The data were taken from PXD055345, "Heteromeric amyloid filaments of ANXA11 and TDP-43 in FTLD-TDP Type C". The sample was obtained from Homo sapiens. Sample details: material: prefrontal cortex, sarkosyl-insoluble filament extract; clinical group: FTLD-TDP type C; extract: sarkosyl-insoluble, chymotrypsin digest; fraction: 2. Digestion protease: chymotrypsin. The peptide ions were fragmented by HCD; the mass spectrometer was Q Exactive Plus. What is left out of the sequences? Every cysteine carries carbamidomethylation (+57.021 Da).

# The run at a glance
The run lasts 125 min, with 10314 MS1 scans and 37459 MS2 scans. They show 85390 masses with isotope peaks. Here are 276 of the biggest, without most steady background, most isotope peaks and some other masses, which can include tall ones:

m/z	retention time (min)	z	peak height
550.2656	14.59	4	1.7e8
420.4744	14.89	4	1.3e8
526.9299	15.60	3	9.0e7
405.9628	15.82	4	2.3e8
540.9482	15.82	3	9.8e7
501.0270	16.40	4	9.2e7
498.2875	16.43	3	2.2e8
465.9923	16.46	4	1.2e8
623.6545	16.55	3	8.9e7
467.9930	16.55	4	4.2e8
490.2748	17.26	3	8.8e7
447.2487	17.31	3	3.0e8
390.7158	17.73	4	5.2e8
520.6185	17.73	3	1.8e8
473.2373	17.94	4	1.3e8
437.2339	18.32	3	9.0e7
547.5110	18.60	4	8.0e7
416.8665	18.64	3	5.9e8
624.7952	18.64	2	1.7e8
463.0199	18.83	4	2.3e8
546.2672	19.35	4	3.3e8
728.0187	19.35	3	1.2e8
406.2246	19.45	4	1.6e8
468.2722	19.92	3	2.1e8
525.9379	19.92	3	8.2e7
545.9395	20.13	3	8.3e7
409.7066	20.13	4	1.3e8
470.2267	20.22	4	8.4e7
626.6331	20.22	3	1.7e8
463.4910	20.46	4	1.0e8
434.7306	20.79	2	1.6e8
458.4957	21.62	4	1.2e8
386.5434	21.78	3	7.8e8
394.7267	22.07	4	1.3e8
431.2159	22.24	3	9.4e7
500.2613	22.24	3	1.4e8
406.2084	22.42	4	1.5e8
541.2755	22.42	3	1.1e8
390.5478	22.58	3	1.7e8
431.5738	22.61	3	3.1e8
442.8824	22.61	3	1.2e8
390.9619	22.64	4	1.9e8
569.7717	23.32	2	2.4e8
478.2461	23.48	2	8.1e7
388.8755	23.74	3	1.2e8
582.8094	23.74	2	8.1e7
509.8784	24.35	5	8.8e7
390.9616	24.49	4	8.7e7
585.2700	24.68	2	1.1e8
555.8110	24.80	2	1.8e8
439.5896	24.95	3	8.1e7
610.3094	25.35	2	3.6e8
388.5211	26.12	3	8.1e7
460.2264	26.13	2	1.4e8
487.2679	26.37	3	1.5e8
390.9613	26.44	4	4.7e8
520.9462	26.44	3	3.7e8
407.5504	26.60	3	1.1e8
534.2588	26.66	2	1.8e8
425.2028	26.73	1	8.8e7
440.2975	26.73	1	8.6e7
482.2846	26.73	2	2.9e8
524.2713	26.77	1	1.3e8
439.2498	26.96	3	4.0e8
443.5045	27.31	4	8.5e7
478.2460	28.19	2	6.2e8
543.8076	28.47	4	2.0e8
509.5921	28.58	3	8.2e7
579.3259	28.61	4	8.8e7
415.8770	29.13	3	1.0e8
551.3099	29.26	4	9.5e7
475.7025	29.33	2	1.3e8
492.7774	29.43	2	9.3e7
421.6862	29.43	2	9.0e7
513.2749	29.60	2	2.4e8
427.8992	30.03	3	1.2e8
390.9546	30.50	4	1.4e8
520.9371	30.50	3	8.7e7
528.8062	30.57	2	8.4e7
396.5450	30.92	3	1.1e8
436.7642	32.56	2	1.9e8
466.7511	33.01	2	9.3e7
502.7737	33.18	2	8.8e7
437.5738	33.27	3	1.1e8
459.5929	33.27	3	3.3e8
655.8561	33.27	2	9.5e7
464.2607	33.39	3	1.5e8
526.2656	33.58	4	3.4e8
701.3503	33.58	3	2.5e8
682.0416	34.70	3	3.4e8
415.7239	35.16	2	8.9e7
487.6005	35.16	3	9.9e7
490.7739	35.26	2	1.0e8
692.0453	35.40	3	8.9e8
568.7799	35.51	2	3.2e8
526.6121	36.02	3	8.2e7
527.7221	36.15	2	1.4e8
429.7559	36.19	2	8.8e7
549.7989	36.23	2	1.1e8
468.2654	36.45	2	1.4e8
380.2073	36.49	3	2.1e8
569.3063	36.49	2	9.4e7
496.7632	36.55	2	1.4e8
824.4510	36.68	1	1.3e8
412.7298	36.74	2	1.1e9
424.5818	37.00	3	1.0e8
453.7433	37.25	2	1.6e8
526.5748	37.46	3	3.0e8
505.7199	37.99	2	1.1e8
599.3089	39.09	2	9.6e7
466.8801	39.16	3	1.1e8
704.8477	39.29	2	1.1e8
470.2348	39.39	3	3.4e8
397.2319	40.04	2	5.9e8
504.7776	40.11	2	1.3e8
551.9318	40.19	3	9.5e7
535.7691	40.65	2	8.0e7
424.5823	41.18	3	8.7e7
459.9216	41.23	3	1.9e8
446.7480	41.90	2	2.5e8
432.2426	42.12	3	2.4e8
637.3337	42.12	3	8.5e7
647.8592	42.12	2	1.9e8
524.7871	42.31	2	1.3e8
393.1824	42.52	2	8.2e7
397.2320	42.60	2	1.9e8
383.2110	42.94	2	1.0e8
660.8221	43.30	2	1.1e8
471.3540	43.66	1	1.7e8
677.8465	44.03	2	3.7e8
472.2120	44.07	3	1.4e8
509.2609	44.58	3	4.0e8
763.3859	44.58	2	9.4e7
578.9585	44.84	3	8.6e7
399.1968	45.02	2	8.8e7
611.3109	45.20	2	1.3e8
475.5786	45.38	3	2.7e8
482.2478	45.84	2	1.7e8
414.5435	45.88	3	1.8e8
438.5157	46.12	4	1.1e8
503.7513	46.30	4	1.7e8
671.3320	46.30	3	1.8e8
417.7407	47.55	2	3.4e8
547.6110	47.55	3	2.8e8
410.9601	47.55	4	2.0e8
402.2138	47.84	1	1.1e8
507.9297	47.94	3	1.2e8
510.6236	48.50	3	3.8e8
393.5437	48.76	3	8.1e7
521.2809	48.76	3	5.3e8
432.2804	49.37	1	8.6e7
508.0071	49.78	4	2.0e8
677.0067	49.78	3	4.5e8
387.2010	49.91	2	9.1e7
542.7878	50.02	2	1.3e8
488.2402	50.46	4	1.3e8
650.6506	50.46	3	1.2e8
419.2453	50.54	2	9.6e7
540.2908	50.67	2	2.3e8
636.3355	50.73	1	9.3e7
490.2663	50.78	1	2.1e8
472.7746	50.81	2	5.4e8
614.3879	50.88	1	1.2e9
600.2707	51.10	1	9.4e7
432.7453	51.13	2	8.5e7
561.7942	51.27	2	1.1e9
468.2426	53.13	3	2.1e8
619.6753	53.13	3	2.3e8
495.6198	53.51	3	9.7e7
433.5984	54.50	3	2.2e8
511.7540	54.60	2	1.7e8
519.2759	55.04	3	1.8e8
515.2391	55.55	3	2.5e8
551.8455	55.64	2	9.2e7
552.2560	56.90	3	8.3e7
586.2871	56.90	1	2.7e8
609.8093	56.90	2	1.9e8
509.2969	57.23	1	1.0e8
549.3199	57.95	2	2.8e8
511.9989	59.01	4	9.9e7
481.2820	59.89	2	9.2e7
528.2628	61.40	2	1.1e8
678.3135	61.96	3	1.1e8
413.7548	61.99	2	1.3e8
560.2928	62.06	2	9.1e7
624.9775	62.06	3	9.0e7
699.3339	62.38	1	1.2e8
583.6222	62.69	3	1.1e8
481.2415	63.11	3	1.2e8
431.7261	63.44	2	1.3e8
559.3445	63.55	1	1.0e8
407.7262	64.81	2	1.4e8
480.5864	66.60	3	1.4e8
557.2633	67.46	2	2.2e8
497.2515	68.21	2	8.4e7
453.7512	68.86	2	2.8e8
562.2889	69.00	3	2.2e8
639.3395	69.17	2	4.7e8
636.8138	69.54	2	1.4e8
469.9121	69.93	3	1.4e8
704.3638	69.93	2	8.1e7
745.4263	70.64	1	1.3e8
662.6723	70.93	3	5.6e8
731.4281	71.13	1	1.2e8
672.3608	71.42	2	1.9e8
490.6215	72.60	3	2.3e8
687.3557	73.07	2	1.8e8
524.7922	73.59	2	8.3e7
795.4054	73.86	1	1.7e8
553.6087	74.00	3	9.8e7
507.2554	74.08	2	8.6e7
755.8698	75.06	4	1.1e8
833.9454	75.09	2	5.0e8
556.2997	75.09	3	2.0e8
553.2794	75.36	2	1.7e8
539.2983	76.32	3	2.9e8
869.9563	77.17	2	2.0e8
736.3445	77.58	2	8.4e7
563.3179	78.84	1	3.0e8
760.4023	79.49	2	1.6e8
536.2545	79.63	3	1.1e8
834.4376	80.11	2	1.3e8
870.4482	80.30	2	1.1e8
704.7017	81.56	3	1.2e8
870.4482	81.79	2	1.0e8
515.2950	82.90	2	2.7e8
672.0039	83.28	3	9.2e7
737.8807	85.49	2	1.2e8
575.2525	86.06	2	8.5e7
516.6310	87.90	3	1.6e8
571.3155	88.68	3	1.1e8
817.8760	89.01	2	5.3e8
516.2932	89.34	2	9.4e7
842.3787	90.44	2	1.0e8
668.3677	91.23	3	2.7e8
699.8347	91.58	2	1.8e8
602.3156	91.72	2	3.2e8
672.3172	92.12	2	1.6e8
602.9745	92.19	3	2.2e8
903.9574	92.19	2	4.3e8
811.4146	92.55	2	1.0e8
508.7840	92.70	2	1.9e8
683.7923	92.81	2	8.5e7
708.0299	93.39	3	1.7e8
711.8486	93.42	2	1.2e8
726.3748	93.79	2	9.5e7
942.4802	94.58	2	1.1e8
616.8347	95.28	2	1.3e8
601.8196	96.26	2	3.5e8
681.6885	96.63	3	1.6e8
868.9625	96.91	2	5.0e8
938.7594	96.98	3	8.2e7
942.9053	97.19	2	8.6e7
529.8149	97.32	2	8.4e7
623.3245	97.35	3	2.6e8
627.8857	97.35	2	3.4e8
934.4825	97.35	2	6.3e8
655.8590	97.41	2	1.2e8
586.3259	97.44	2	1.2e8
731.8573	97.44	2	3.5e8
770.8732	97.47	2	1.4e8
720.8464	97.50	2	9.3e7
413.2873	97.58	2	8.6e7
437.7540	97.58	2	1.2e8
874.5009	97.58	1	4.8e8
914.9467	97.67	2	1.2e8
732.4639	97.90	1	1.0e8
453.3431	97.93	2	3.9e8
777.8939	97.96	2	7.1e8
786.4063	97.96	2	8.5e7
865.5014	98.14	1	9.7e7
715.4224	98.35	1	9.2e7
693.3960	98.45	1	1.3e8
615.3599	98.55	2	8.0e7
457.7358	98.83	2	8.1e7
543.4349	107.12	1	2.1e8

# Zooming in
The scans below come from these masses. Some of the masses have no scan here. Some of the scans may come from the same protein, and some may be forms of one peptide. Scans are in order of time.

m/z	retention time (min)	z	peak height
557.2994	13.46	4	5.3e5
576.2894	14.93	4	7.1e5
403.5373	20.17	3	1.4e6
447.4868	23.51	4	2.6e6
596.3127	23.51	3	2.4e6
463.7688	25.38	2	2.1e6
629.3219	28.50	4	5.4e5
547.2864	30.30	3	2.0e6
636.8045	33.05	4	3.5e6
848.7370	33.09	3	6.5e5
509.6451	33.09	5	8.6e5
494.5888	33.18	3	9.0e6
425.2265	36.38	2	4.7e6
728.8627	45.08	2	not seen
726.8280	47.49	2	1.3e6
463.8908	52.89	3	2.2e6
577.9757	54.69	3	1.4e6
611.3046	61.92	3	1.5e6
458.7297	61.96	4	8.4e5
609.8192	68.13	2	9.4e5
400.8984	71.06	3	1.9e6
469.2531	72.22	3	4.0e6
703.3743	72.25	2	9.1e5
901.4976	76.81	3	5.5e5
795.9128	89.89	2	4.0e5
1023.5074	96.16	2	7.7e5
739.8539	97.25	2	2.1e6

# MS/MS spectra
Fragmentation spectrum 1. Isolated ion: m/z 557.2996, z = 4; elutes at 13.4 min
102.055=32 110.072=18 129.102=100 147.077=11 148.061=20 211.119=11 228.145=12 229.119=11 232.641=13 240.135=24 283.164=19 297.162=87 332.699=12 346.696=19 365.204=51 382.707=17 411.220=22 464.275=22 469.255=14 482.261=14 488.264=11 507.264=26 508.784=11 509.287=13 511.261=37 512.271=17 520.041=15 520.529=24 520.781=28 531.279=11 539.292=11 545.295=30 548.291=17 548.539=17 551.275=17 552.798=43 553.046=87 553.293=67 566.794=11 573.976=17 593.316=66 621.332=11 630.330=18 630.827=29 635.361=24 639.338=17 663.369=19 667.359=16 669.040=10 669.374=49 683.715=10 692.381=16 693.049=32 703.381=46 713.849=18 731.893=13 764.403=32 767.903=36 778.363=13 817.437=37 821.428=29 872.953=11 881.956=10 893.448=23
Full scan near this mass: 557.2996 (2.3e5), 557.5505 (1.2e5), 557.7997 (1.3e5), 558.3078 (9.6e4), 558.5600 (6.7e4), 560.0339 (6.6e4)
Assigned peaks: y4+ (507.264), y5+ +K (635.361), y6+ +E (764.403), y6++ (382.707), y7+ +E (893.448), y10++ +QQK (639.338), y11++ +K (703.381), y11+++ (469.255), y12++ +E (767.903), y12+++ (512.271), y13++ +V (817.437), y13+++ (545.295), y14++ +E (881.956), y15+++ +V (621.332), b2+ +AR (228.145), b3+ +H (365.204), b4+ +V (464.275), b4++ (232.641), b5+ +E (593.316), b5++ (297.162), b6+ +V (692.381), b6++ (346.696), b7+ +E (821.428), b7++ (411.220), b9++ +KQ (539.292), b12++ +QKE (731.893), b12+++ (488.264), b13+++ +E (531.279), b14+++ +K (573.976), y9-NH3++ (566.794), y10-H2O++ (630.330), y10-NH3++ (630.827), y14-H2O++ (872.953), b2-NH3+ (211.119), p-H2O++++ (552.798), p-NH3++++ (553.046), int. VE (229.119), E immonium (102.055), H immonium (110.072), p-NH3++++ 13C (553.293)
Top candidate: ARHVEVEKQQKEEKNRAF, 0.99
Protein: E3 SUMO-protein ligase ZNF451 (ZNF451, Q9Y4E5)

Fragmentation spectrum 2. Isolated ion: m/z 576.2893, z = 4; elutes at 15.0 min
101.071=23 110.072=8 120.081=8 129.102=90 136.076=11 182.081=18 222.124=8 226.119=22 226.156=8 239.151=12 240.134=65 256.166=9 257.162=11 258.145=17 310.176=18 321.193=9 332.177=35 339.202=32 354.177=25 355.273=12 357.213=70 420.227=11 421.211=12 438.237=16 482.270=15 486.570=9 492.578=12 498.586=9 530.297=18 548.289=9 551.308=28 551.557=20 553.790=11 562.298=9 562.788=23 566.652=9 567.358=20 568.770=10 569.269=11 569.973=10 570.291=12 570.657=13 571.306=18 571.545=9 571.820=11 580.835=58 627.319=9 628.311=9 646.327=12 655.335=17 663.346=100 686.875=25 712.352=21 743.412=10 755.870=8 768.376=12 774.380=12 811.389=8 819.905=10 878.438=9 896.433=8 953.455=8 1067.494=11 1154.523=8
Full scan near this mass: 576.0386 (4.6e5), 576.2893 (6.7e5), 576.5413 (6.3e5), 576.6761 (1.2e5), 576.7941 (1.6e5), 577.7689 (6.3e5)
Assigned peaks: y1+ +Y (182.081), y2+ +K (310.176), y3+ +Q (438.237), y5+ +PQ (663.346), y5++ (332.177), y7+ +SQ (878.438), b2+ +EK (258.145), b3+ +V (357.213), b13++ (655.335), b14++ +N (712.352), b15++ +S (755.870), b16++ +Q (819.905), y3-H2O+ (420.227), y3-NH3+ (421.211), y6-NH3+ (774.380), b2-H2O+ (240.134), b3-H2O+ (339.202), b11-H2O++ (553.790), b16-NH3++ (811.389), int. QP (226.119), int. QK (257.162), int. QPQ (354.177), int. PQQK (482.270), Q immonium (101.071), Y immonium (136.076)
Top candidate: EKVPAGNRASNQGNSQPQQKY selected as M+1, 0.99
Protein: Rap guanine nucleotide exchange factor 4 (RAPGEF4, Q8WZA2)

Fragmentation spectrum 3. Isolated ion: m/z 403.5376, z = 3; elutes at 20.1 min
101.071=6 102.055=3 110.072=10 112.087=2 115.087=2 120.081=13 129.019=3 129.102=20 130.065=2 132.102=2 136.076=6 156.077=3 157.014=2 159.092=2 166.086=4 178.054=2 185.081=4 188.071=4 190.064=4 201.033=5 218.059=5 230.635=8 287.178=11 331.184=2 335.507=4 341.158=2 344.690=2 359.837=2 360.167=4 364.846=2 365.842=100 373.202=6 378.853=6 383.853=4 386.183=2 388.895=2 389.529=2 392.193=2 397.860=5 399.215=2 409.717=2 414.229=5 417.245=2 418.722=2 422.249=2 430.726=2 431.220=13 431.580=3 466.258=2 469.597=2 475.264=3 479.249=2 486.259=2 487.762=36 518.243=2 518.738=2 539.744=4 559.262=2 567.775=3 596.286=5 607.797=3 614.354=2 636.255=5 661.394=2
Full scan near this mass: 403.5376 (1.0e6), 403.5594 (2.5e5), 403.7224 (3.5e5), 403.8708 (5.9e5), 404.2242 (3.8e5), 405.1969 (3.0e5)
Assigned peaks: y1+ +L (132.102), y3+ +ER (417.245), y4++ +R (287.178), y5++ +D (344.690), y7+++ +FR (331.184), b2+ +GC (218.059), b5+ +FRD (636.255), y6-NH3++ (414.229), y7-NH3++ (487.762), y8-NH3++ (567.775), a2+ (190.064), p-NH3+++ (397.860), E immonium (102.055), R-NH3 immonium (112.087), F immonium (120.081)
Top candidate: GCFRDRERL, 0.98
Protein: Serine/threonine-protein kinase BRSK1 (BRSK1, Q8TDC3)

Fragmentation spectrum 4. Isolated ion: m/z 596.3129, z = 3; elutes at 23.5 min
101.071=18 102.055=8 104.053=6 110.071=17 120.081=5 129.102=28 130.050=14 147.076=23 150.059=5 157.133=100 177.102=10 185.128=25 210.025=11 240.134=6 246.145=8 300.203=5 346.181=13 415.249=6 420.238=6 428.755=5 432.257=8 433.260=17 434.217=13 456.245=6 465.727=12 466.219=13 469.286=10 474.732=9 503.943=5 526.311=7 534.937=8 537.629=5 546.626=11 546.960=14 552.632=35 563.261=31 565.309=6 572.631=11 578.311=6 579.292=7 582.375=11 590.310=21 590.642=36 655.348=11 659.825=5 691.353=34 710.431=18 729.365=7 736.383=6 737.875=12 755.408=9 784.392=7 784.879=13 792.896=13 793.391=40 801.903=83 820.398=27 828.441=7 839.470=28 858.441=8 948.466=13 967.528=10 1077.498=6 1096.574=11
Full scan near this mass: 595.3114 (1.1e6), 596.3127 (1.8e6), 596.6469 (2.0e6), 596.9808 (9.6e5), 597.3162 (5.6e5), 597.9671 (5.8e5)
Assigned peaks: y1+ +M (150.059), y3+ +RQ (434.217), y4+ +E (563.261), y5+ +K (691.353), y5++ (346.181), y6+ +E (820.398), y7+ +Q (948.466), y7++ (474.732), y8+ +E (1077.498), y10++ +LQ (659.825), y11++ +R (737.875), y12++ +Q (801.903), y12+++ (534.937), y13++ +I (858.441), y13+++ (572.631), b2+ +AI (185.128), b4+ +QR (469.286), b5+ +L (582.375), b6+ +Q (710.431), b7+ +E (839.470), b7++ (420.238), b8+ +Q (967.528), b9+ +E (1096.574), b12++ +KER (755.408), y7-H2O++ (465.727), y7-NH3++ (466.219), y11-NH3++ (729.365), y12-H2O++ (792.896), y12-NH3++ (793.391), a2+ (157.133), p-H2O+++ (590.310), p-NH3+++ (590.642), int. QRLQ (526.311), Q immonium (101.071), E immonium (102.055), M immonium (104.053)
Top candidate: AIQRLQEQEKERQM, 0.99
Protein: Hepatocyte growth factor-regulated tyrosine kinase substrate (HGS, O14964)

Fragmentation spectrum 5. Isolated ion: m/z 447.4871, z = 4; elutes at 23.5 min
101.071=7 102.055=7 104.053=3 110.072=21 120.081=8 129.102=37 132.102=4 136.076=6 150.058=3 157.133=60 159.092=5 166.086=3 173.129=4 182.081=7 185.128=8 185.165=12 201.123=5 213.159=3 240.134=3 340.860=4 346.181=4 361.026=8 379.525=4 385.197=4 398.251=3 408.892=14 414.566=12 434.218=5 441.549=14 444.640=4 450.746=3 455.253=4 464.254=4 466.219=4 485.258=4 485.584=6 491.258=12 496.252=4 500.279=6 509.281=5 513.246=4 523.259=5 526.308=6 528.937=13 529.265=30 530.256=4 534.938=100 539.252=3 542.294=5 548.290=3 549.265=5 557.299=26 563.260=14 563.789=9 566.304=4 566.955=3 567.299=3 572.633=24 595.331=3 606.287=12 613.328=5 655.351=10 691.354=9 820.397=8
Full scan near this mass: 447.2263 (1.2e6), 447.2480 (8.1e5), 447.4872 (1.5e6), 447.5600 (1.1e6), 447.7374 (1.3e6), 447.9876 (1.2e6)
The same neutral mass as scan 4, in a different charge state and at about the same time. Recurring here: that scan's y1+, y3+, y4+, y5+, y5++, y6+, y12+++ and y13+++.
Assigned peaks: y1+ +M (150.058), y3+ +RQ (434.218), y4+ +E (563.260), y5+ +K (691.354), y5++ (346.181), y6+ +E (820.397), y8++ +EQ (539.252), y12+++ (534.938), y13+++ +I (572.633), b2+ +AI (185.128), b10+++ (408.892), y7-NH3++ (466.219), a2+ (157.133), int. IQR (398.251), int. QRLQ (526.308), Q immonium (101.071), E immonium (102.055), M immonium (104.053)
Top candidate: AIQRLQEQEKERQM, 0.99
Protein: Hepatocyte growth factor-regulated tyrosine kinase substrate (HGS, O14964)

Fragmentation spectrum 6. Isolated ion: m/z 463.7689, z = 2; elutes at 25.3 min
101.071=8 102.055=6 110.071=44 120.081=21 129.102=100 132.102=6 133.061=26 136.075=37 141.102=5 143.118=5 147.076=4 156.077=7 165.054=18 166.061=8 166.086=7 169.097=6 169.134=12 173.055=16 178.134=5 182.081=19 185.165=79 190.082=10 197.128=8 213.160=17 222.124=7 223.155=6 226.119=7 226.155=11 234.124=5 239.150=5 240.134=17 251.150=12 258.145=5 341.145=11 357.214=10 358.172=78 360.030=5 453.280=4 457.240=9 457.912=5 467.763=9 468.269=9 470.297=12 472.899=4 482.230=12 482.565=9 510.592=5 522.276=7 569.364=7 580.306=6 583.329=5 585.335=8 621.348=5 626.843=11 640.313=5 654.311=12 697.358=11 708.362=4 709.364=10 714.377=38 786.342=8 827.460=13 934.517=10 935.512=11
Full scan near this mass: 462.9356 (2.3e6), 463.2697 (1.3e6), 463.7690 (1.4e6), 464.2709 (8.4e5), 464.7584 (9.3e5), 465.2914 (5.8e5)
Assigned peaks: y1+ +N (133.061), y2+ +G (190.082), y4+ +PA (358.172), y5+ +V (457.240), y6+ +K (585.335), y7+ +E (714.377), y8+ +L (827.460), b2+ +VL (213.160), b4+ +EK (470.297), b5+ +V (569.364), y2-NH3+ (173.055), y4-NH3+ (341.145), a2+ (185.165), int. PAG (226.119), int. EKV (357.214), E immonium (102.055)
Top candidate: VLEKVPAGN, 0.99
Protein: Rap guanine nucleotide exchange factor 4 (RAPGEF4, Q8WZA2)

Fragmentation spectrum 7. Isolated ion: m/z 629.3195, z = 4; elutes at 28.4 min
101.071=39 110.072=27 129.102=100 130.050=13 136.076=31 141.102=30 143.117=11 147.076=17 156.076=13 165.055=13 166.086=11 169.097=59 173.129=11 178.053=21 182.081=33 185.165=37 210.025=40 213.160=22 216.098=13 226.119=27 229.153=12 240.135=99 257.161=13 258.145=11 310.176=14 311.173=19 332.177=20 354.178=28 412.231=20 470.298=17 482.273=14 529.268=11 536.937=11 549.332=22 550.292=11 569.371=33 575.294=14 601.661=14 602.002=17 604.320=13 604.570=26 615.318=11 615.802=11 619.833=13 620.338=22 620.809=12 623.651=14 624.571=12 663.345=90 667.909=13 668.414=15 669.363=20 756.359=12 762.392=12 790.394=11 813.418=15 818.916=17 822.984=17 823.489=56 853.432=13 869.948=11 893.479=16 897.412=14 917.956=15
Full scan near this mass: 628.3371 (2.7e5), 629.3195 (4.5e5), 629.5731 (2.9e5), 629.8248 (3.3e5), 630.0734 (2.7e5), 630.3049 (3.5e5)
Compared with scan 6, the neutral mass is about 1587.73 Da heavier. Recurring here: scan 6's b2+, b4+ and b5+.
Assigned peaks: y1+ +Y (182.081), y2+ +K (310.176), y5+ +PQQ (663.345), y5++ (332.177), b2+ +VL (213.160), b4+ +EK (470.298), b5+ +V (569.371), b13++ (669.363), b16++ +QGN (818.916), b17+++ +S (575.294), y2-NH3++ (147.076), b17-H2O++ (853.432), b18-NH3++ (917.956), a2+ (185.165), int. PAG (226.119), int. QPQ (354.178), int. PQQK (482.273), Q immonium (101.071), Y immonium (136.076)
Top candidate: VLEKVPAGNRASN(+0.98)QGNSQPQQKY, 0.50; VLEKVPAGN(+0.98)RASNQGNSQPQQKY, 0.30
The fragments leave the site open.
Protein: Rap guanine nucleotide exchange factor 4 (RAPGEF4, Q8WZA2), if the peptide is right

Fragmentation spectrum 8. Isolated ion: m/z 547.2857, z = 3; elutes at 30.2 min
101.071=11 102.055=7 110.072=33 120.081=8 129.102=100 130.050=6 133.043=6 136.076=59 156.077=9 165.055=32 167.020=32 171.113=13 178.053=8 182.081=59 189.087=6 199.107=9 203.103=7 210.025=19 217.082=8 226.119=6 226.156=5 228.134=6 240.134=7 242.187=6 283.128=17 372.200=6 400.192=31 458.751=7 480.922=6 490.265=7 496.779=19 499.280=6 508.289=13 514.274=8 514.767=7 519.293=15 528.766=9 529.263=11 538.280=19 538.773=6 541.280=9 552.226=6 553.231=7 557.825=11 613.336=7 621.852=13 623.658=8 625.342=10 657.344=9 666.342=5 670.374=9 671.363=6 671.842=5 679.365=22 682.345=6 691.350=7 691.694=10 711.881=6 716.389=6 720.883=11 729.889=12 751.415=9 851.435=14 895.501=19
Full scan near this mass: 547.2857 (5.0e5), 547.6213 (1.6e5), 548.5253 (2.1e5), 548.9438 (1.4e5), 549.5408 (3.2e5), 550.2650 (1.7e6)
Assigned peaks: y1+ +Y (182.081), y2+ +T (283.128), b3+ +RNE (400.192), b5+ +PK (625.342), b7++ +YK (458.751), b8++ +V (508.289), b9++ +V (557.825), b10++ +Q (621.852), b11++ +D (679.365), b12++ +T (729.889), b8-H2O++ (499.280), b10-NH3++ (613.336), b12-H2O++ (720.883), a3+ (372.200), p-H2O+++ (541.280), Q immonium (101.071), E immonium (102.055), Y immonium (136.076)
Top candidate: RNEPKYKVVQDTY, 0.99
Protein: Hepatocyte growth factor-regulated tyrosine kinase substrate (HGS, O14964)

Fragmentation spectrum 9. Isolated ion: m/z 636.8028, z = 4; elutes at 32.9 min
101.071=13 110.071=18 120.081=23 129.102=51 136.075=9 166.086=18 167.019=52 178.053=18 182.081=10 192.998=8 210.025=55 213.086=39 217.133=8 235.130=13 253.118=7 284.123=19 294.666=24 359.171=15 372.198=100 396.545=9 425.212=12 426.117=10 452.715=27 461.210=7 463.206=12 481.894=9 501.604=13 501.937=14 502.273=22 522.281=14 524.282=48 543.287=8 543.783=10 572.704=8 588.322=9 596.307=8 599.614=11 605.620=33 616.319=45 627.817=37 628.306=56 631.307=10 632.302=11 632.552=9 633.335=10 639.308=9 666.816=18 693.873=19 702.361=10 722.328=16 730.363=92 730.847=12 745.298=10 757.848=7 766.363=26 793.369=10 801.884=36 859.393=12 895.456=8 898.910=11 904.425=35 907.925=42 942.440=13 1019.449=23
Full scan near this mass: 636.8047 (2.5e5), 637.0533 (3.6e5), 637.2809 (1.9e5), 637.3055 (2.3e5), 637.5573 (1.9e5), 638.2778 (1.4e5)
Assigned peaks: y1+ +Y (182.081), y3+ +RS (425.212), y4+ +V (524.282), y5+ +D (639.308), y7+ +HQ (904.425), y7++ (452.715), y8+ +N(+0.98) (1019.449), y11++ +ANK (666.816), y12++ +Q (730.847), y13++ +A (766.363), y14++ +A (801.884), y15++ +D (859.393), y16++ +P (907.925), y16+++ (605.620), b3+ +RSQ (372.198), b4++ +P (235.130), b5+ +F (616.319), b6+ +N (730.363), b8+ +PD (942.440), y12-NH3++ (722.328), y13-NH3++ (757.848), y14-NH3++ (793.369), y16-H2O++ (898.910), b8-NH3++ (463.206), a5+ (588.322), p-H2O++++ (632.302), p-NH3++++ (632.552), int. PD (213.086), int. PDA (284.123), int. PFN (359.171), Q immonium (101.071), H immonium (110.071), F immonium (120.081), Y immonium (136.075)
Top candidate: RSQPFNPDAAQANKN(+0.98)HQDVRSY, 0.98
Protein: Rap guanine nucleotide exchange factor 4 (RAPGEF4, Q8WZA2)

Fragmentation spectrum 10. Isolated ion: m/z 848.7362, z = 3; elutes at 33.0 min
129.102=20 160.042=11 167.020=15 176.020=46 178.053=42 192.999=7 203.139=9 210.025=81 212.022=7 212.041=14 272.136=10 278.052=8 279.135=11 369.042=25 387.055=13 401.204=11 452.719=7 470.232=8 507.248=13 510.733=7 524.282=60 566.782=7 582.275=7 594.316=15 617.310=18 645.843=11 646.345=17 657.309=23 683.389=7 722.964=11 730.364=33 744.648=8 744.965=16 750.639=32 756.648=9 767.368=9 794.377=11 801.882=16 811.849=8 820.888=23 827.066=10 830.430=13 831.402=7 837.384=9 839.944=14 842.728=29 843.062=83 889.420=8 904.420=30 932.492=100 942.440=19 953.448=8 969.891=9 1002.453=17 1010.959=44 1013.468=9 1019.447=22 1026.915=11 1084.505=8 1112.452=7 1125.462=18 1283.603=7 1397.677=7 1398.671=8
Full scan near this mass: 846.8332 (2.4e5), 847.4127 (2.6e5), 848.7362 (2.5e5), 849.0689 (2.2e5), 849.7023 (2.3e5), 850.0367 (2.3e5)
Same neutral mass as scan 9, at another charge and at about the same time. The peaks in common include scan 9's b6+, b8+, y4+, y7+, y7++, y8+ and y14++.
Assigned peaks: y4+ (524.282), y6+ +QD (767.368), y7+ +H (904.420), y7++ (452.719), y8+ +N(+0.98) (1019.447), y14++ (801.882), b6+ (730.364), b8+ +PD (942.440), b9+ +A (1013.468), b9++ (507.248), b10+ +A (1084.505), b12+ +QA (1283.603), b13+ +N (1397.677), b15++ +KN(+0.98) (820.888), b16++ +H (889.420), b17++ +Q (953.448), b18++ +D (1010.959), b18-NH3++ (1002.453), p-H2O+++ (842.728), p-NH3+++ (843.062), b13+ 13C (1398.671)
Top candidate: RSQPFNPDAAQANKN(+0.98)HQDVRSY, 0.98
Protein: Rap guanine nucleotide exchange factor 4 (RAPGEF4, Q8WZA2)

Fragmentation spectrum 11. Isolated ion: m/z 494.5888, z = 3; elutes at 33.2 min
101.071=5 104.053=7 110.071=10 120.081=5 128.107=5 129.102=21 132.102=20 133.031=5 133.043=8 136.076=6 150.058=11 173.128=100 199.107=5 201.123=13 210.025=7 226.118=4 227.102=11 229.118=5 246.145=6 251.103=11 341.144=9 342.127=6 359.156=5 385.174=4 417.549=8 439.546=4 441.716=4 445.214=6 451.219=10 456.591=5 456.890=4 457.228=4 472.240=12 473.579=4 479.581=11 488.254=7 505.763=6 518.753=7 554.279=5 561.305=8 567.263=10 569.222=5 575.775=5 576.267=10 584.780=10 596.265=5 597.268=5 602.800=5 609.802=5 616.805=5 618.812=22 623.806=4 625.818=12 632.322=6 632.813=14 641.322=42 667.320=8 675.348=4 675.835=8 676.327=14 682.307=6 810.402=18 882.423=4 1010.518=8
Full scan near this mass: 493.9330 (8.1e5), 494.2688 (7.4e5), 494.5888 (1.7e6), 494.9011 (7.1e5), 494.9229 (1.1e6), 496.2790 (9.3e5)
Assigned peaks: y1+ +L (132.102), y2+ +N (246.145), y4+ +PE (472.240), y9++ (561.305), y10++ +C (641.322), b2+ +SI (201.123), b6++ (385.174), b7+ +L (882.423), b7++ (441.716), b8+ +K (1010.518), b8++ (505.763), b10++ +PE (618.812), b11++ +N (675.835), y2-NH3+ (229.118), y10-H2O++ (632.322), y10-NH3++ (632.813), b10-H2O++ (609.802), b11-NH3++ (667.320), a2+ (173.128), int. PE-CO (199.107), int. PE (227.102), int. PEN (341.144), int. CHRD (569.222), H immonium (110.071), C(cam) immonium (133.043)
Top candidate: SICHRDLKPENL, 0.99
Protein: Serine/threonine-protein kinase BRSK1 (BRSK1, Q8TDC3) (or a close relative)

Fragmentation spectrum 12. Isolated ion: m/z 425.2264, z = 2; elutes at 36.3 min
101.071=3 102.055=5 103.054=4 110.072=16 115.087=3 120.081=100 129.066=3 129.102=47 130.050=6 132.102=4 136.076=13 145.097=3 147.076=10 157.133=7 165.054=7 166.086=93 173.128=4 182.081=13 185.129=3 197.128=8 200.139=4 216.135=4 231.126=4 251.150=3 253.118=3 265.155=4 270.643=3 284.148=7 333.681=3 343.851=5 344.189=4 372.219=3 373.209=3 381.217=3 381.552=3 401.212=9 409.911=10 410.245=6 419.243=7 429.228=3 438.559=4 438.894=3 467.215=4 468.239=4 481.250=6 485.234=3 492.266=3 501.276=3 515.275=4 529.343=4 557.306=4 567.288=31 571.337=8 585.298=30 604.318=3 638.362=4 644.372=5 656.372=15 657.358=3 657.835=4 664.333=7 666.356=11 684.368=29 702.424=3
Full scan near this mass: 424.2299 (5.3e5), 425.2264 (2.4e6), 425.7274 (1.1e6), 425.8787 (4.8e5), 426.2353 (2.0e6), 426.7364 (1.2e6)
Assigned peaks: y1+ +F (166.086), y2+ +V (265.155), b2+ +KA (200.139), b4+ +SG (344.189), b5+ +G (401.212), b7+ +PS (585.298), b8+ +V (684.368), b7-H2O+ (567.288), b7-H2O++ (284.148), b8-H2O+ (666.356), b8-H2O++ (333.681), a7+ (557.306), a8+ (656.372), F immonium (120.081)
Top candidate: KASGGPSVF, 0.99
Protein: Serine/threonine-protein kinase BRSK1 (BRSK1, Q8TDC3)

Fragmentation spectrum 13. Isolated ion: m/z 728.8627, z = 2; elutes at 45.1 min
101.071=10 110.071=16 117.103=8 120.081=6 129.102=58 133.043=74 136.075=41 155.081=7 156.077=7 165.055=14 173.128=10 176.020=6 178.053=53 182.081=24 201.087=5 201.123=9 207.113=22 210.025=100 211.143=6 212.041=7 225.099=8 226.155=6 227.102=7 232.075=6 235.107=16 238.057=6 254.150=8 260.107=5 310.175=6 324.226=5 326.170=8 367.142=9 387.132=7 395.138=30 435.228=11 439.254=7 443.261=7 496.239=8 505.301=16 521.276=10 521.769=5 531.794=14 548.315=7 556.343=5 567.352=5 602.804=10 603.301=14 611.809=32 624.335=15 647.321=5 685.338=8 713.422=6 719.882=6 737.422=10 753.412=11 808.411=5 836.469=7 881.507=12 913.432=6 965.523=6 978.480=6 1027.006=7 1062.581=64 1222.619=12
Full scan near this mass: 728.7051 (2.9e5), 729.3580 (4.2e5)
Assigned peaks: y1+ +Y (182.081), y2+ +K (310.175), y4+ +GE (496.239), y5+ +K (624.335), y6+ +I (737.422), y8+ +EV (965.523), y9+ +P (1062.581), y9++ (531.794), y10+ +C (1222.619), y10++ (611.809), y11++ +A (647.321), b2+ +YA (235.107), b3+ +C (395.138), y10-H2O++ (602.804), y10-NH3++ (603.301), a2+ (207.113), a3+ (367.142), int. PEV (326.170), int. CPE (387.132), int. PEVI (439.254), int. KGEK (443.261), int. PEVIK (567.352), C(cam) immonium (133.043), Y immonium (136.075)
Top candidate: YACPEVIKGEKY, 0.99
Protein: Serine/threonine-protein kinase BRSK1 (BRSK1, Q8TDC3)

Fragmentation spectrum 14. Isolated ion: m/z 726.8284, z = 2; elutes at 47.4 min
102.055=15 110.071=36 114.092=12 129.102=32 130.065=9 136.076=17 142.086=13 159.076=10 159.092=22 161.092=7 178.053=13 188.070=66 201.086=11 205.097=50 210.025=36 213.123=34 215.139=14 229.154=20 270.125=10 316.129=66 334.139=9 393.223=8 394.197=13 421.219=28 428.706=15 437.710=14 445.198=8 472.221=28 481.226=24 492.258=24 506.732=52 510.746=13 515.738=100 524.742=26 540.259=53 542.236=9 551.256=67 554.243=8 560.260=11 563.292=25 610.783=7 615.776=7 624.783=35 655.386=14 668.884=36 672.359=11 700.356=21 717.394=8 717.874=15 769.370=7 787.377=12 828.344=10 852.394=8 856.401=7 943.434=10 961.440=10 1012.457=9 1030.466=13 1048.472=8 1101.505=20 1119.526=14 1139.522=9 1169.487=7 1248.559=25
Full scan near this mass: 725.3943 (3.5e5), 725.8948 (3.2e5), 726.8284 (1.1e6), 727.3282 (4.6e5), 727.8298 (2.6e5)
Assigned peaks: y1+ +W (205.097), y2+ +E (334.139), y11+ (1169.487), b1+ +(+42.01)-V (142.086), b2+ +A (213.123), b4+ +AH (421.219), b5+ +A (492.258), b6+ +A (563.292), b7+ +H (700.356), b8+ +S (787.377), b8++ (394.197), b9++ +S (437.710), b10+ +S (961.440), b10++ (481.226), b11+ +S (1048.472), b11++ (524.742), b12+ +A (1119.526), b12++ (560.260), b13+ +E (1248.559), b13++ (624.783), y2-H2O+ (316.129), b8-H2O+ (769.370), b9-H2O+ (856.401), b9-H2O++ (428.706), b10-H2O+ (943.434), b10-H2O++ (472.221), b11-H2O+ (1030.466), b11-H2O++ (515.738), b12-H2O+ (1101.505), b12-H2O++ (551.256), b13-H2O++ (615.776), a1+ (114.092), a4+ (393.223), a7+ (672.359), int. SA (159.076), int. AE (201.086), E immonium (102.055), H immonium (110.071), W immonium (159.092)
Top candidate: (+42.01)-VAAHAAHSSSSAEW, 0.99
Protein: Rap guanine nucleotide exchange factor 4 (RAPGEF4, Q8WZA2)

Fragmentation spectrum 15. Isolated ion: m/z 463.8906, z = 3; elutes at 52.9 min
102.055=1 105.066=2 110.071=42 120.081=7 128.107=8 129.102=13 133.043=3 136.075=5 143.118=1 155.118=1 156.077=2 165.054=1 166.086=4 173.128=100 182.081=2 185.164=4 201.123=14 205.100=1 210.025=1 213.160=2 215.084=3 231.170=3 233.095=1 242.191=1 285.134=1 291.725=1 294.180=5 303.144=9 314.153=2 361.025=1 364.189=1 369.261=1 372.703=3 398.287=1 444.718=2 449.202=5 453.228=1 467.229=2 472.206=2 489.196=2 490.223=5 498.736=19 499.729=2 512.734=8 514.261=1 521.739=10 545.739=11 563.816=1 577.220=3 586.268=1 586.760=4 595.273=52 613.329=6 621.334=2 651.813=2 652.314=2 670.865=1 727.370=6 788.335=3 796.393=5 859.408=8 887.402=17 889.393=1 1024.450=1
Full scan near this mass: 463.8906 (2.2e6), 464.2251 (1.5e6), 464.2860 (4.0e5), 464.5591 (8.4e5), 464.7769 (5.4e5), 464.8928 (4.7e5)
Assigned peaks: y1+ +F (166.086), y2+ +H (303.144), y4+ +NC (577.220), y7++ +RED (489.196), y8++ +L (545.739), y9++ +V (595.273), y10++ +I (651.813), b2+ +SI (201.123), y2-H2O+ (285.134), y9-H2O++ (586.268), y9-NH3++ (586.760), a2+ (173.128), int. IV-CO (185.164), int. IV (213.160), int. VLR (369.261), int. LRED (514.261), E immonium (102.055), H immonium (110.071), F immonium (120.081), C(cam) immonium (133.043), y10++ 13C (652.314)
Top candidate: SIVLREDNCHF, 0.99
Protein: Rap guanine nucleotide exchange factor 4 (RAPGEF4, Q8WZA2)

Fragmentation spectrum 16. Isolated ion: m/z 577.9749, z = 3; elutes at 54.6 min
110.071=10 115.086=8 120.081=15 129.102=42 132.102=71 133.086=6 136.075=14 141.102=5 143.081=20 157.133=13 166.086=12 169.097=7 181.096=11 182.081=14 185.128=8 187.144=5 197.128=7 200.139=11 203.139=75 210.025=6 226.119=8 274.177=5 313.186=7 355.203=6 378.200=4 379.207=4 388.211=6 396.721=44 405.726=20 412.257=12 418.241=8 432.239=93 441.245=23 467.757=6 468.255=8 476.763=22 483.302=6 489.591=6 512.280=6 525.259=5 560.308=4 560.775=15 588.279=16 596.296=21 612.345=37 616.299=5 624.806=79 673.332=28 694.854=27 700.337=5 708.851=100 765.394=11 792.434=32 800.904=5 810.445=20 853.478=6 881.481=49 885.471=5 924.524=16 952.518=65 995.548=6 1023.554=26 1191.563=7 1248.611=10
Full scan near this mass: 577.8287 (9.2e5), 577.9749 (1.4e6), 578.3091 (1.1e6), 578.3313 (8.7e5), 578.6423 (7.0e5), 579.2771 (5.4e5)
Assigned peaks: y1+ +L (132.102), y2+ +A (203.139), b3+ +LQH (379.207), b8++ (525.259), b9++ +A (560.775), b10++ +A (596.296), b11+ +G (1248.611), b11++ (624.806), b12++ +P (673.332), b13++ +A (708.851), b14++ +L (765.394), b15++ +A (800.904), y2-H2O+ (185.128), b11-NH3++ (616.299), b13-NH3++ (700.337), int. AGP (226.119), H immonium (110.071)
Top candidate: LQHQQREEAAGPALAL, 0.99
Protein: 1-phosphatidylinositol 4,5-bisphosphate phosphodiesterase delta-1 (PLCD1, P51178)

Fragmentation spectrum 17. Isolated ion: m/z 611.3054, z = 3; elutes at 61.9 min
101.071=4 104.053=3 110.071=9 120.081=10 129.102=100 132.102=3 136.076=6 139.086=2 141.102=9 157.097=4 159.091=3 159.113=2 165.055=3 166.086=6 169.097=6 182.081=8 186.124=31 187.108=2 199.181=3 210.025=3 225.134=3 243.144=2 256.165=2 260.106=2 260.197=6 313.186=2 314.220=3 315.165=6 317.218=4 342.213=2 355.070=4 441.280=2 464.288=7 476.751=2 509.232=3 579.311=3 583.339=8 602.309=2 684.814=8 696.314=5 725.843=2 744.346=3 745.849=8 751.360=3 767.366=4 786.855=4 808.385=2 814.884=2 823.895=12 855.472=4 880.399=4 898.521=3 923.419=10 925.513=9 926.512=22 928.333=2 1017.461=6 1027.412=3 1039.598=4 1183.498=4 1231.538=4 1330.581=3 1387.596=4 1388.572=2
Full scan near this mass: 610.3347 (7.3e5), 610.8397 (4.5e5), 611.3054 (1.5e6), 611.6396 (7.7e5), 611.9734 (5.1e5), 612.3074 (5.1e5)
Assigned peaks: y1+ +L (132.102), y2+ +K (260.197), y3+ +G (317.218), y3++ (159.113), y4+ +F (464.288), y5+ +D (579.311), y7+ +GD (751.360), y8+ +E (880.399), y9+ +H (1017.461), y9++ (509.232), y12++ +CTL (696.314), y13++ +V (745.849), y15++ +GV (823.895), b2+ +GK (186.124), b3+ +G (243.144), b4+ +V (342.213), b5+ +V (441.280), b9++ (476.751), b13++ (684.814), b15++ +FG (786.855), y15-H2O++ (814.884), b2-NH3+ (169.097), b3-H2O+ (225.134), a4+ (314.220), int. GVV (256.165), H immonium (110.071), F immonium (120.081)
Top candidate: GKGVVCTLHEGDDFGKL, 0.99
Protein: Rap guanine nucleotide exchange factor 4 (RAPGEF4, Q8WZA2)

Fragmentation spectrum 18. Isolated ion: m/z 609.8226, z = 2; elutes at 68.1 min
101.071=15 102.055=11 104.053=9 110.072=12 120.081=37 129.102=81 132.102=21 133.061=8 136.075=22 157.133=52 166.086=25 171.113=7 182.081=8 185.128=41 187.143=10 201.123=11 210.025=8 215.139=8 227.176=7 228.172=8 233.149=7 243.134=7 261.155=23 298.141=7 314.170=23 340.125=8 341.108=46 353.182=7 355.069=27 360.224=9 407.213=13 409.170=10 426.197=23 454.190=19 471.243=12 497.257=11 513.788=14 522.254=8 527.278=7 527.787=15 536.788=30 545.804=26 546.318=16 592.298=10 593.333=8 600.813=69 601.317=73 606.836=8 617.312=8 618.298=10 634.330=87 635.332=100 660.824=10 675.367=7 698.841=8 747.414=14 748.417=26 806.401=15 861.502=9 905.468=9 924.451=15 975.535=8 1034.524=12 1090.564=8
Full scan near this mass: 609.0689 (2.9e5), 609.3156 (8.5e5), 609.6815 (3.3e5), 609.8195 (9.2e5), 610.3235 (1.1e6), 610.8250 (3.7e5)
Assigned peaks: y1+ +N (133.061), y2+ +K (261.155), y3+ +V (360.224), y5+ +SV (546.318), y6+ +E (675.367), y7+ +M (806.401), y8+ +V (905.468), y9+ +E (1034.524), b2+ +AL (185.128), b3+ +E (314.170), a2+ (157.133), p-H2O++ (600.813), p-NH3++ (601.317), E immonium (102.055), M immonium (104.053)
Top candidate: ALEVMESVVKN, 0.99
Protein: Hepatocyte growth factor-regulated tyrosine kinase substrate (HGS, O14964)

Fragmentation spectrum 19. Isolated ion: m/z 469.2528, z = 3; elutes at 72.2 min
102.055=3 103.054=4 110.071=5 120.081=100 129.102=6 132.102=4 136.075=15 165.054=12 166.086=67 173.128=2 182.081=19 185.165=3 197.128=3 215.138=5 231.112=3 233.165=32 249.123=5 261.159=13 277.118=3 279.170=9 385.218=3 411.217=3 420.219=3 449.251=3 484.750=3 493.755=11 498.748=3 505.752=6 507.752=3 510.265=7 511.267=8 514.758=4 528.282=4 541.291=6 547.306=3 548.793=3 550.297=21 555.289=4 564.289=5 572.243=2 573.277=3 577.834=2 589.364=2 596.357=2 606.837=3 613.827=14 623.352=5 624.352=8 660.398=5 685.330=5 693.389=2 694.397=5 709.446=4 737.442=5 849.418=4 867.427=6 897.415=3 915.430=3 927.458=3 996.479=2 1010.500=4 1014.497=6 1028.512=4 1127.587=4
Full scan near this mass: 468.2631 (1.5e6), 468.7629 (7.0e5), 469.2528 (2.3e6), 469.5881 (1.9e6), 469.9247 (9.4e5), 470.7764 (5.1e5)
Assigned peaks: y1+ +F (166.086), y2+ +L (279.170), b2+ +IF (261.159), b6+ (685.330), b9+ +KGG (927.458), b10+ +T (1028.512), b10++ (514.758), b11+ +V (1127.587), b11++ (564.289), b10-H2O+ (1010.500), b10-H2O++ (505.752), b11-H2O++ (555.289), a2+ (233.165), int. FE-CO (249.123), int. FE (277.118), E immonium (102.055), H immonium (110.071), F immonium (120.081)
Top candidate: IFESHAKGGTVLF, 0.99
Protein: Rap guanine nucleotide exchange factor 4 (RAPGEF4, Q8WZA2)

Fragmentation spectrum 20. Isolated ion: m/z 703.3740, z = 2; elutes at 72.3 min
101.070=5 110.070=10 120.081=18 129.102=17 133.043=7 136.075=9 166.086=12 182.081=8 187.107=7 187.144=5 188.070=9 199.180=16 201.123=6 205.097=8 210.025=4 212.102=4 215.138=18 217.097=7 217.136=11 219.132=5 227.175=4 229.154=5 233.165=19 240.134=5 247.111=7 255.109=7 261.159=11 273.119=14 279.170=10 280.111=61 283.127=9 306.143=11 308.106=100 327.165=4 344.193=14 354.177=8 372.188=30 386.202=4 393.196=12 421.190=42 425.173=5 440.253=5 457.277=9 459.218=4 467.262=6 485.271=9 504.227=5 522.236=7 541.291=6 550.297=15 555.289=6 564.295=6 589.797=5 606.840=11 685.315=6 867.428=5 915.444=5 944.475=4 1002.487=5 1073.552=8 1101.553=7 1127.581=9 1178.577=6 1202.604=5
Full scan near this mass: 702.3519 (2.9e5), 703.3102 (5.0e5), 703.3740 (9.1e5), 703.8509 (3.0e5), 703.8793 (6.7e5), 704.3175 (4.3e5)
Same neutral mass as scan 19, in a different charge state and at about the same time. Shared peaks include that scan's b2+, b11+, b11++, y1+ and y2+.
Assigned peaks: y1+ +F (166.086), y2+ +L (279.170), b2+ +IF (261.159), b11+ (1127.581), b11++ (564.295), b3-H2O+ (372.188), b11-H2O++ (555.289), a2+ (233.165), H immonium (110.070), F immonium (120.081)
Top candidate: IFESHAKGGTVLF, 0.90
Protein: Rap guanine nucleotide exchange factor 4 (RAPGEF4, Q8WZA2)

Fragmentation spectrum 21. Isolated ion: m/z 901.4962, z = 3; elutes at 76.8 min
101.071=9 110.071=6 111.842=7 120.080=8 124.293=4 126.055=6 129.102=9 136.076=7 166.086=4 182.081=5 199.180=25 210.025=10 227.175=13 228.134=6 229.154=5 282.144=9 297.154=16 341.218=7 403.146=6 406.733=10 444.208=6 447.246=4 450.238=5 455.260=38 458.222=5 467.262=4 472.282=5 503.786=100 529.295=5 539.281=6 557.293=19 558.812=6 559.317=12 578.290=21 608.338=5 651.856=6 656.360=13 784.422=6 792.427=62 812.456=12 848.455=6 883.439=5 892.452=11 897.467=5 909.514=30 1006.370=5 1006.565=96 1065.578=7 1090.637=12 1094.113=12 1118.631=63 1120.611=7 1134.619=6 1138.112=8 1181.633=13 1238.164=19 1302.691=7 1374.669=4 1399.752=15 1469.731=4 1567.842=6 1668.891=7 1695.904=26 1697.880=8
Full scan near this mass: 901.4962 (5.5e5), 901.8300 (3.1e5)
Assigned peaks: y4+ (472.282), y5+ +S (559.317), y8+ +PGV (812.456), y8++ (406.733), y9+ +P (909.514), y9++ (455.260), y10+ +P (1006.565), y10++ (503.786), y11+ +Q (1134.619), y13+ +PA (1302.691), y13++ (651.856), y16++ +PPS (792.427), y21++ (1065.578), y22++ +G (1094.113), y25++ +NSS (1238.164), b2+ +II (227.175), b3+ +N (341.218), b11+ (1118.631), b12++ +P (608.338), b14+ +PS (1399.752), b16+ +PA (1567.842), b16++ (784.422), b17+ +Q (1695.904), b17++ (848.455), y4-NH3++ (228.134), y11-H2O++ (558.812), a2+ (199.180), a11+ (1090.637), int. PPS (282.144), int. PAQ (297.154), int. PPSPAQ (578.290), Q immonium (101.071)
Top candidate: IINSSGPRPPVPPSPAQPPPGVSPSRL selected as M+1, 0.99
Protein: Adapter molecule crk (CRK, P46108)

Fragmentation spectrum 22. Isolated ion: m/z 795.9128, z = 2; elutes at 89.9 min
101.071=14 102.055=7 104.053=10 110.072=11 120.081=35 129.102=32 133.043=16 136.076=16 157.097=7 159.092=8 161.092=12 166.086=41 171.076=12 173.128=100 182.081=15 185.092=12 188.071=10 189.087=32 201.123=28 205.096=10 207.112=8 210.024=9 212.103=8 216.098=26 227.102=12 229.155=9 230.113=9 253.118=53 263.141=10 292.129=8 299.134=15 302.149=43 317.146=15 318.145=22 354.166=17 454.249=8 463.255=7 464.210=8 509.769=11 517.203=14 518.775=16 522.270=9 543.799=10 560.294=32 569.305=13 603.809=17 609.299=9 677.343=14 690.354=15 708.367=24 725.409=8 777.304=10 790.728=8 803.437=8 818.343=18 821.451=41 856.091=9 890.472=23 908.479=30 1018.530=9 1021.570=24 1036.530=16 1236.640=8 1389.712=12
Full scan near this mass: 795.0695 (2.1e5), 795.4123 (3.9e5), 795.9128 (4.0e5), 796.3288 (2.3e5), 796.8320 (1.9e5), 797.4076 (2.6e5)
Assigned peaks: y1+ +F (166.086), y2+ +S (253.118), y3+ +T (354.166), y13+ (1389.712), b2+ +SI (201.123), b9+ (908.479), b10+ +L (1021.570), b12+ +SQ (1236.640), y4-H2O+ (464.210), b9-H2O+ (890.472), a2+ (173.128), int. SQT-H2O (299.134), int. SQT (317.146), int. PSLSH (522.270), int. PSLSHS (609.299), Q immonium (101.071), H immonium (110.072), F immonium (120.081)
Top candidate: SIPSLSHSVLSQTSF selected as M+1, 0.45; SIPSLSHSVISQTSF selected as M+1, 0.45
These differ only by I and L, which have the same mass.
Protein: Serine/threonine-protein kinase BRSK1 (BRSK1, Q8TDC3) (or a close relative)

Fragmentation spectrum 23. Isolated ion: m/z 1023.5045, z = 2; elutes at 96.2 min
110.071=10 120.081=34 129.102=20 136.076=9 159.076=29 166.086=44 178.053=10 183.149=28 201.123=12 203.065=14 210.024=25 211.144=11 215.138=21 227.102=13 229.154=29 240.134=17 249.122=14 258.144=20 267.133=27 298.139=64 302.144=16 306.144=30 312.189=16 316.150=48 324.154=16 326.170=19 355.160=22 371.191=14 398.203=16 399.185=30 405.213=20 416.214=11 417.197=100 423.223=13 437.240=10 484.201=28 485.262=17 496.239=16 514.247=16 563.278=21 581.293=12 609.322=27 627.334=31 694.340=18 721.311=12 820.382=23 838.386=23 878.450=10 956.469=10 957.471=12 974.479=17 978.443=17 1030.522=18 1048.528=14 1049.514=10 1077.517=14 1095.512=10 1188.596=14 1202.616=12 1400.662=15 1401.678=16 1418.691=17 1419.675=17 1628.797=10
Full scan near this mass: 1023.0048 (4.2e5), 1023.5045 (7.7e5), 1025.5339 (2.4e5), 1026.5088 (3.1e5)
Assigned peaks: y1+ +F (166.086), y2+ +T (267.133), y3+ +G (324.154), y4+ +V (423.223), y6+ +GT (581.293), y9+ +PTV (878.450), y14+ (1418.691), y16+ +PL (1628.797), b2+ +DS (203.065), b3+ +L (316.150), b4+ +T (417.197), b5+ +P (514.247), b6+ +L (627.334), y2-H2O+ (249.122), y3-H2O+ (306.144), y4-H2O+ (405.213), y6-H2O+ (563.278), y14-H2O+ (1400.662), b3-H2O+ (298.139), b4-H2O+ (399.185), b5-H2O+ (496.239), b6-H2O+ (609.322), int. GT (159.076), int. PL-CO (183.149), int. SL (201.123), int. PL (211.144), int. LT (215.138), int. PE (227.102), int. TVG-H2O (240.134), int. TVG (258.144), int. LTP (312.189), int. PEQ (355.160), int. PLPE (437.240), int. PEQE (484.201), int. PLPEQE (694.340), F immonium (120.081)
Top candidate: DSLTPLPEQEGPTVGTVGTF selected as M+1, 0.98
Protein: Rap guanine nucleotide exchange factor 4 (RAPGEF4, Q8WZA2)

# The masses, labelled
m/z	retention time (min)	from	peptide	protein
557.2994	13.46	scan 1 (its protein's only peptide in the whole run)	ARHVEVEKQQKEEKNRAF	ZNF451 (rests on one peptide)
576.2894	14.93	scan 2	EKVPAGNRASNQGNSQPQQKY selected as M+1	RAPGEF4
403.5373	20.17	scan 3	GCFRDRERL	BRSK1
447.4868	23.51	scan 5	AIQRLQEQEKERQM	HGS
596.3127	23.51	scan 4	AIQRLQEQEKERQM	HGS
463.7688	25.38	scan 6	VLEKVPAGN	RAPGEF4
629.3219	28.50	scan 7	VLEKVPAGNRASN(+0.98)QGNSQPQQKY (uncertain)	RAPGEF4, if the peptide is right
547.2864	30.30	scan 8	RNEPKYKVVQDTY	HGS
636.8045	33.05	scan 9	RSQPFNPDAAQANKN(+0.98)HQDVRSY	RAPGEF4
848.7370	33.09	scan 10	RSQPFNPDAAQANKN(+0.98)HQDVRSY	RAPGEF4
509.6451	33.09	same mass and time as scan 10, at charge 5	RSQPFNPDAAQANKN(+0.98)HQDVRSY	RAPGEF4
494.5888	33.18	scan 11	SICHRDLKPENL	BRSK1 (or a close relative)
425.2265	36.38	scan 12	KASGGPSVF	BRSK1
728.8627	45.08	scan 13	YACPEVIKGEKY	BRSK1
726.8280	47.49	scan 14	(+42.01)-VAAHAAHSSSSAEW	RAPGEF4
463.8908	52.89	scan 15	SIVLREDNCHF	RAPGEF4
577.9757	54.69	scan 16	LQHQQREEAAGPALAL	PLCD1
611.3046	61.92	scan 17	GKGVVCTLHEGDDFGKL	RAPGEF4
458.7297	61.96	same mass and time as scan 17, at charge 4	GKGVVCTLHEGDDFGKL	RAPGEF4
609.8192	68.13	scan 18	ALEVMESVVKN	HGS
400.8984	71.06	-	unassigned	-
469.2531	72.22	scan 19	IFESHAKGGTVLF	RAPGEF4
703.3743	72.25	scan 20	IFESHAKGGTVLF	RAPGEF4
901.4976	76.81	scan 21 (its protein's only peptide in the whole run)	IINSSGPRPPVPPSPAQPPPGVSPSRL selected as M+1	CRK (rests on one peptide)
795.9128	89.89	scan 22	SIPSLSHSVLSQTSF selected as M+1 (I or L uncertain)	BRSK1 (or a close relative)
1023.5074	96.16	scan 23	DSLTPLPEQEGPTVGTVGTF selected as M+1	RAPGEF4
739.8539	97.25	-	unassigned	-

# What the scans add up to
- Scans 2, 6, 9, 10, 14, 15, 17, 19, 20 and 23: 8 peptides of Rap guanine nucleotide exchange factor 4 (RAPGEF4, Q8WZA2). These scans cover residues 2-15, 373-385, 408-424, 435-445, 476-498, 749-768 and 965-986 of its 1011 residues. Scan 7 may belong here too.
- Scans 3, 11, 12, 13 and 22: 5 peptides of Serine/threonine-protein kinase BRSK1 (BRSK1, Q8TDC3). These scans cover residues 151-162, 196-207, 327-335, 630-644 and 649-657 of its 778 residues. 2 of the peptides could also come from a close relative.
- Scans 4, 5, 8 and 18: 3 peptides of Hepatocyte growth factor-regulated tyrosine kinase substrate (HGS, O14964). These scans cover residues 64-74, 120-132 and 532-545 of its 777 residues.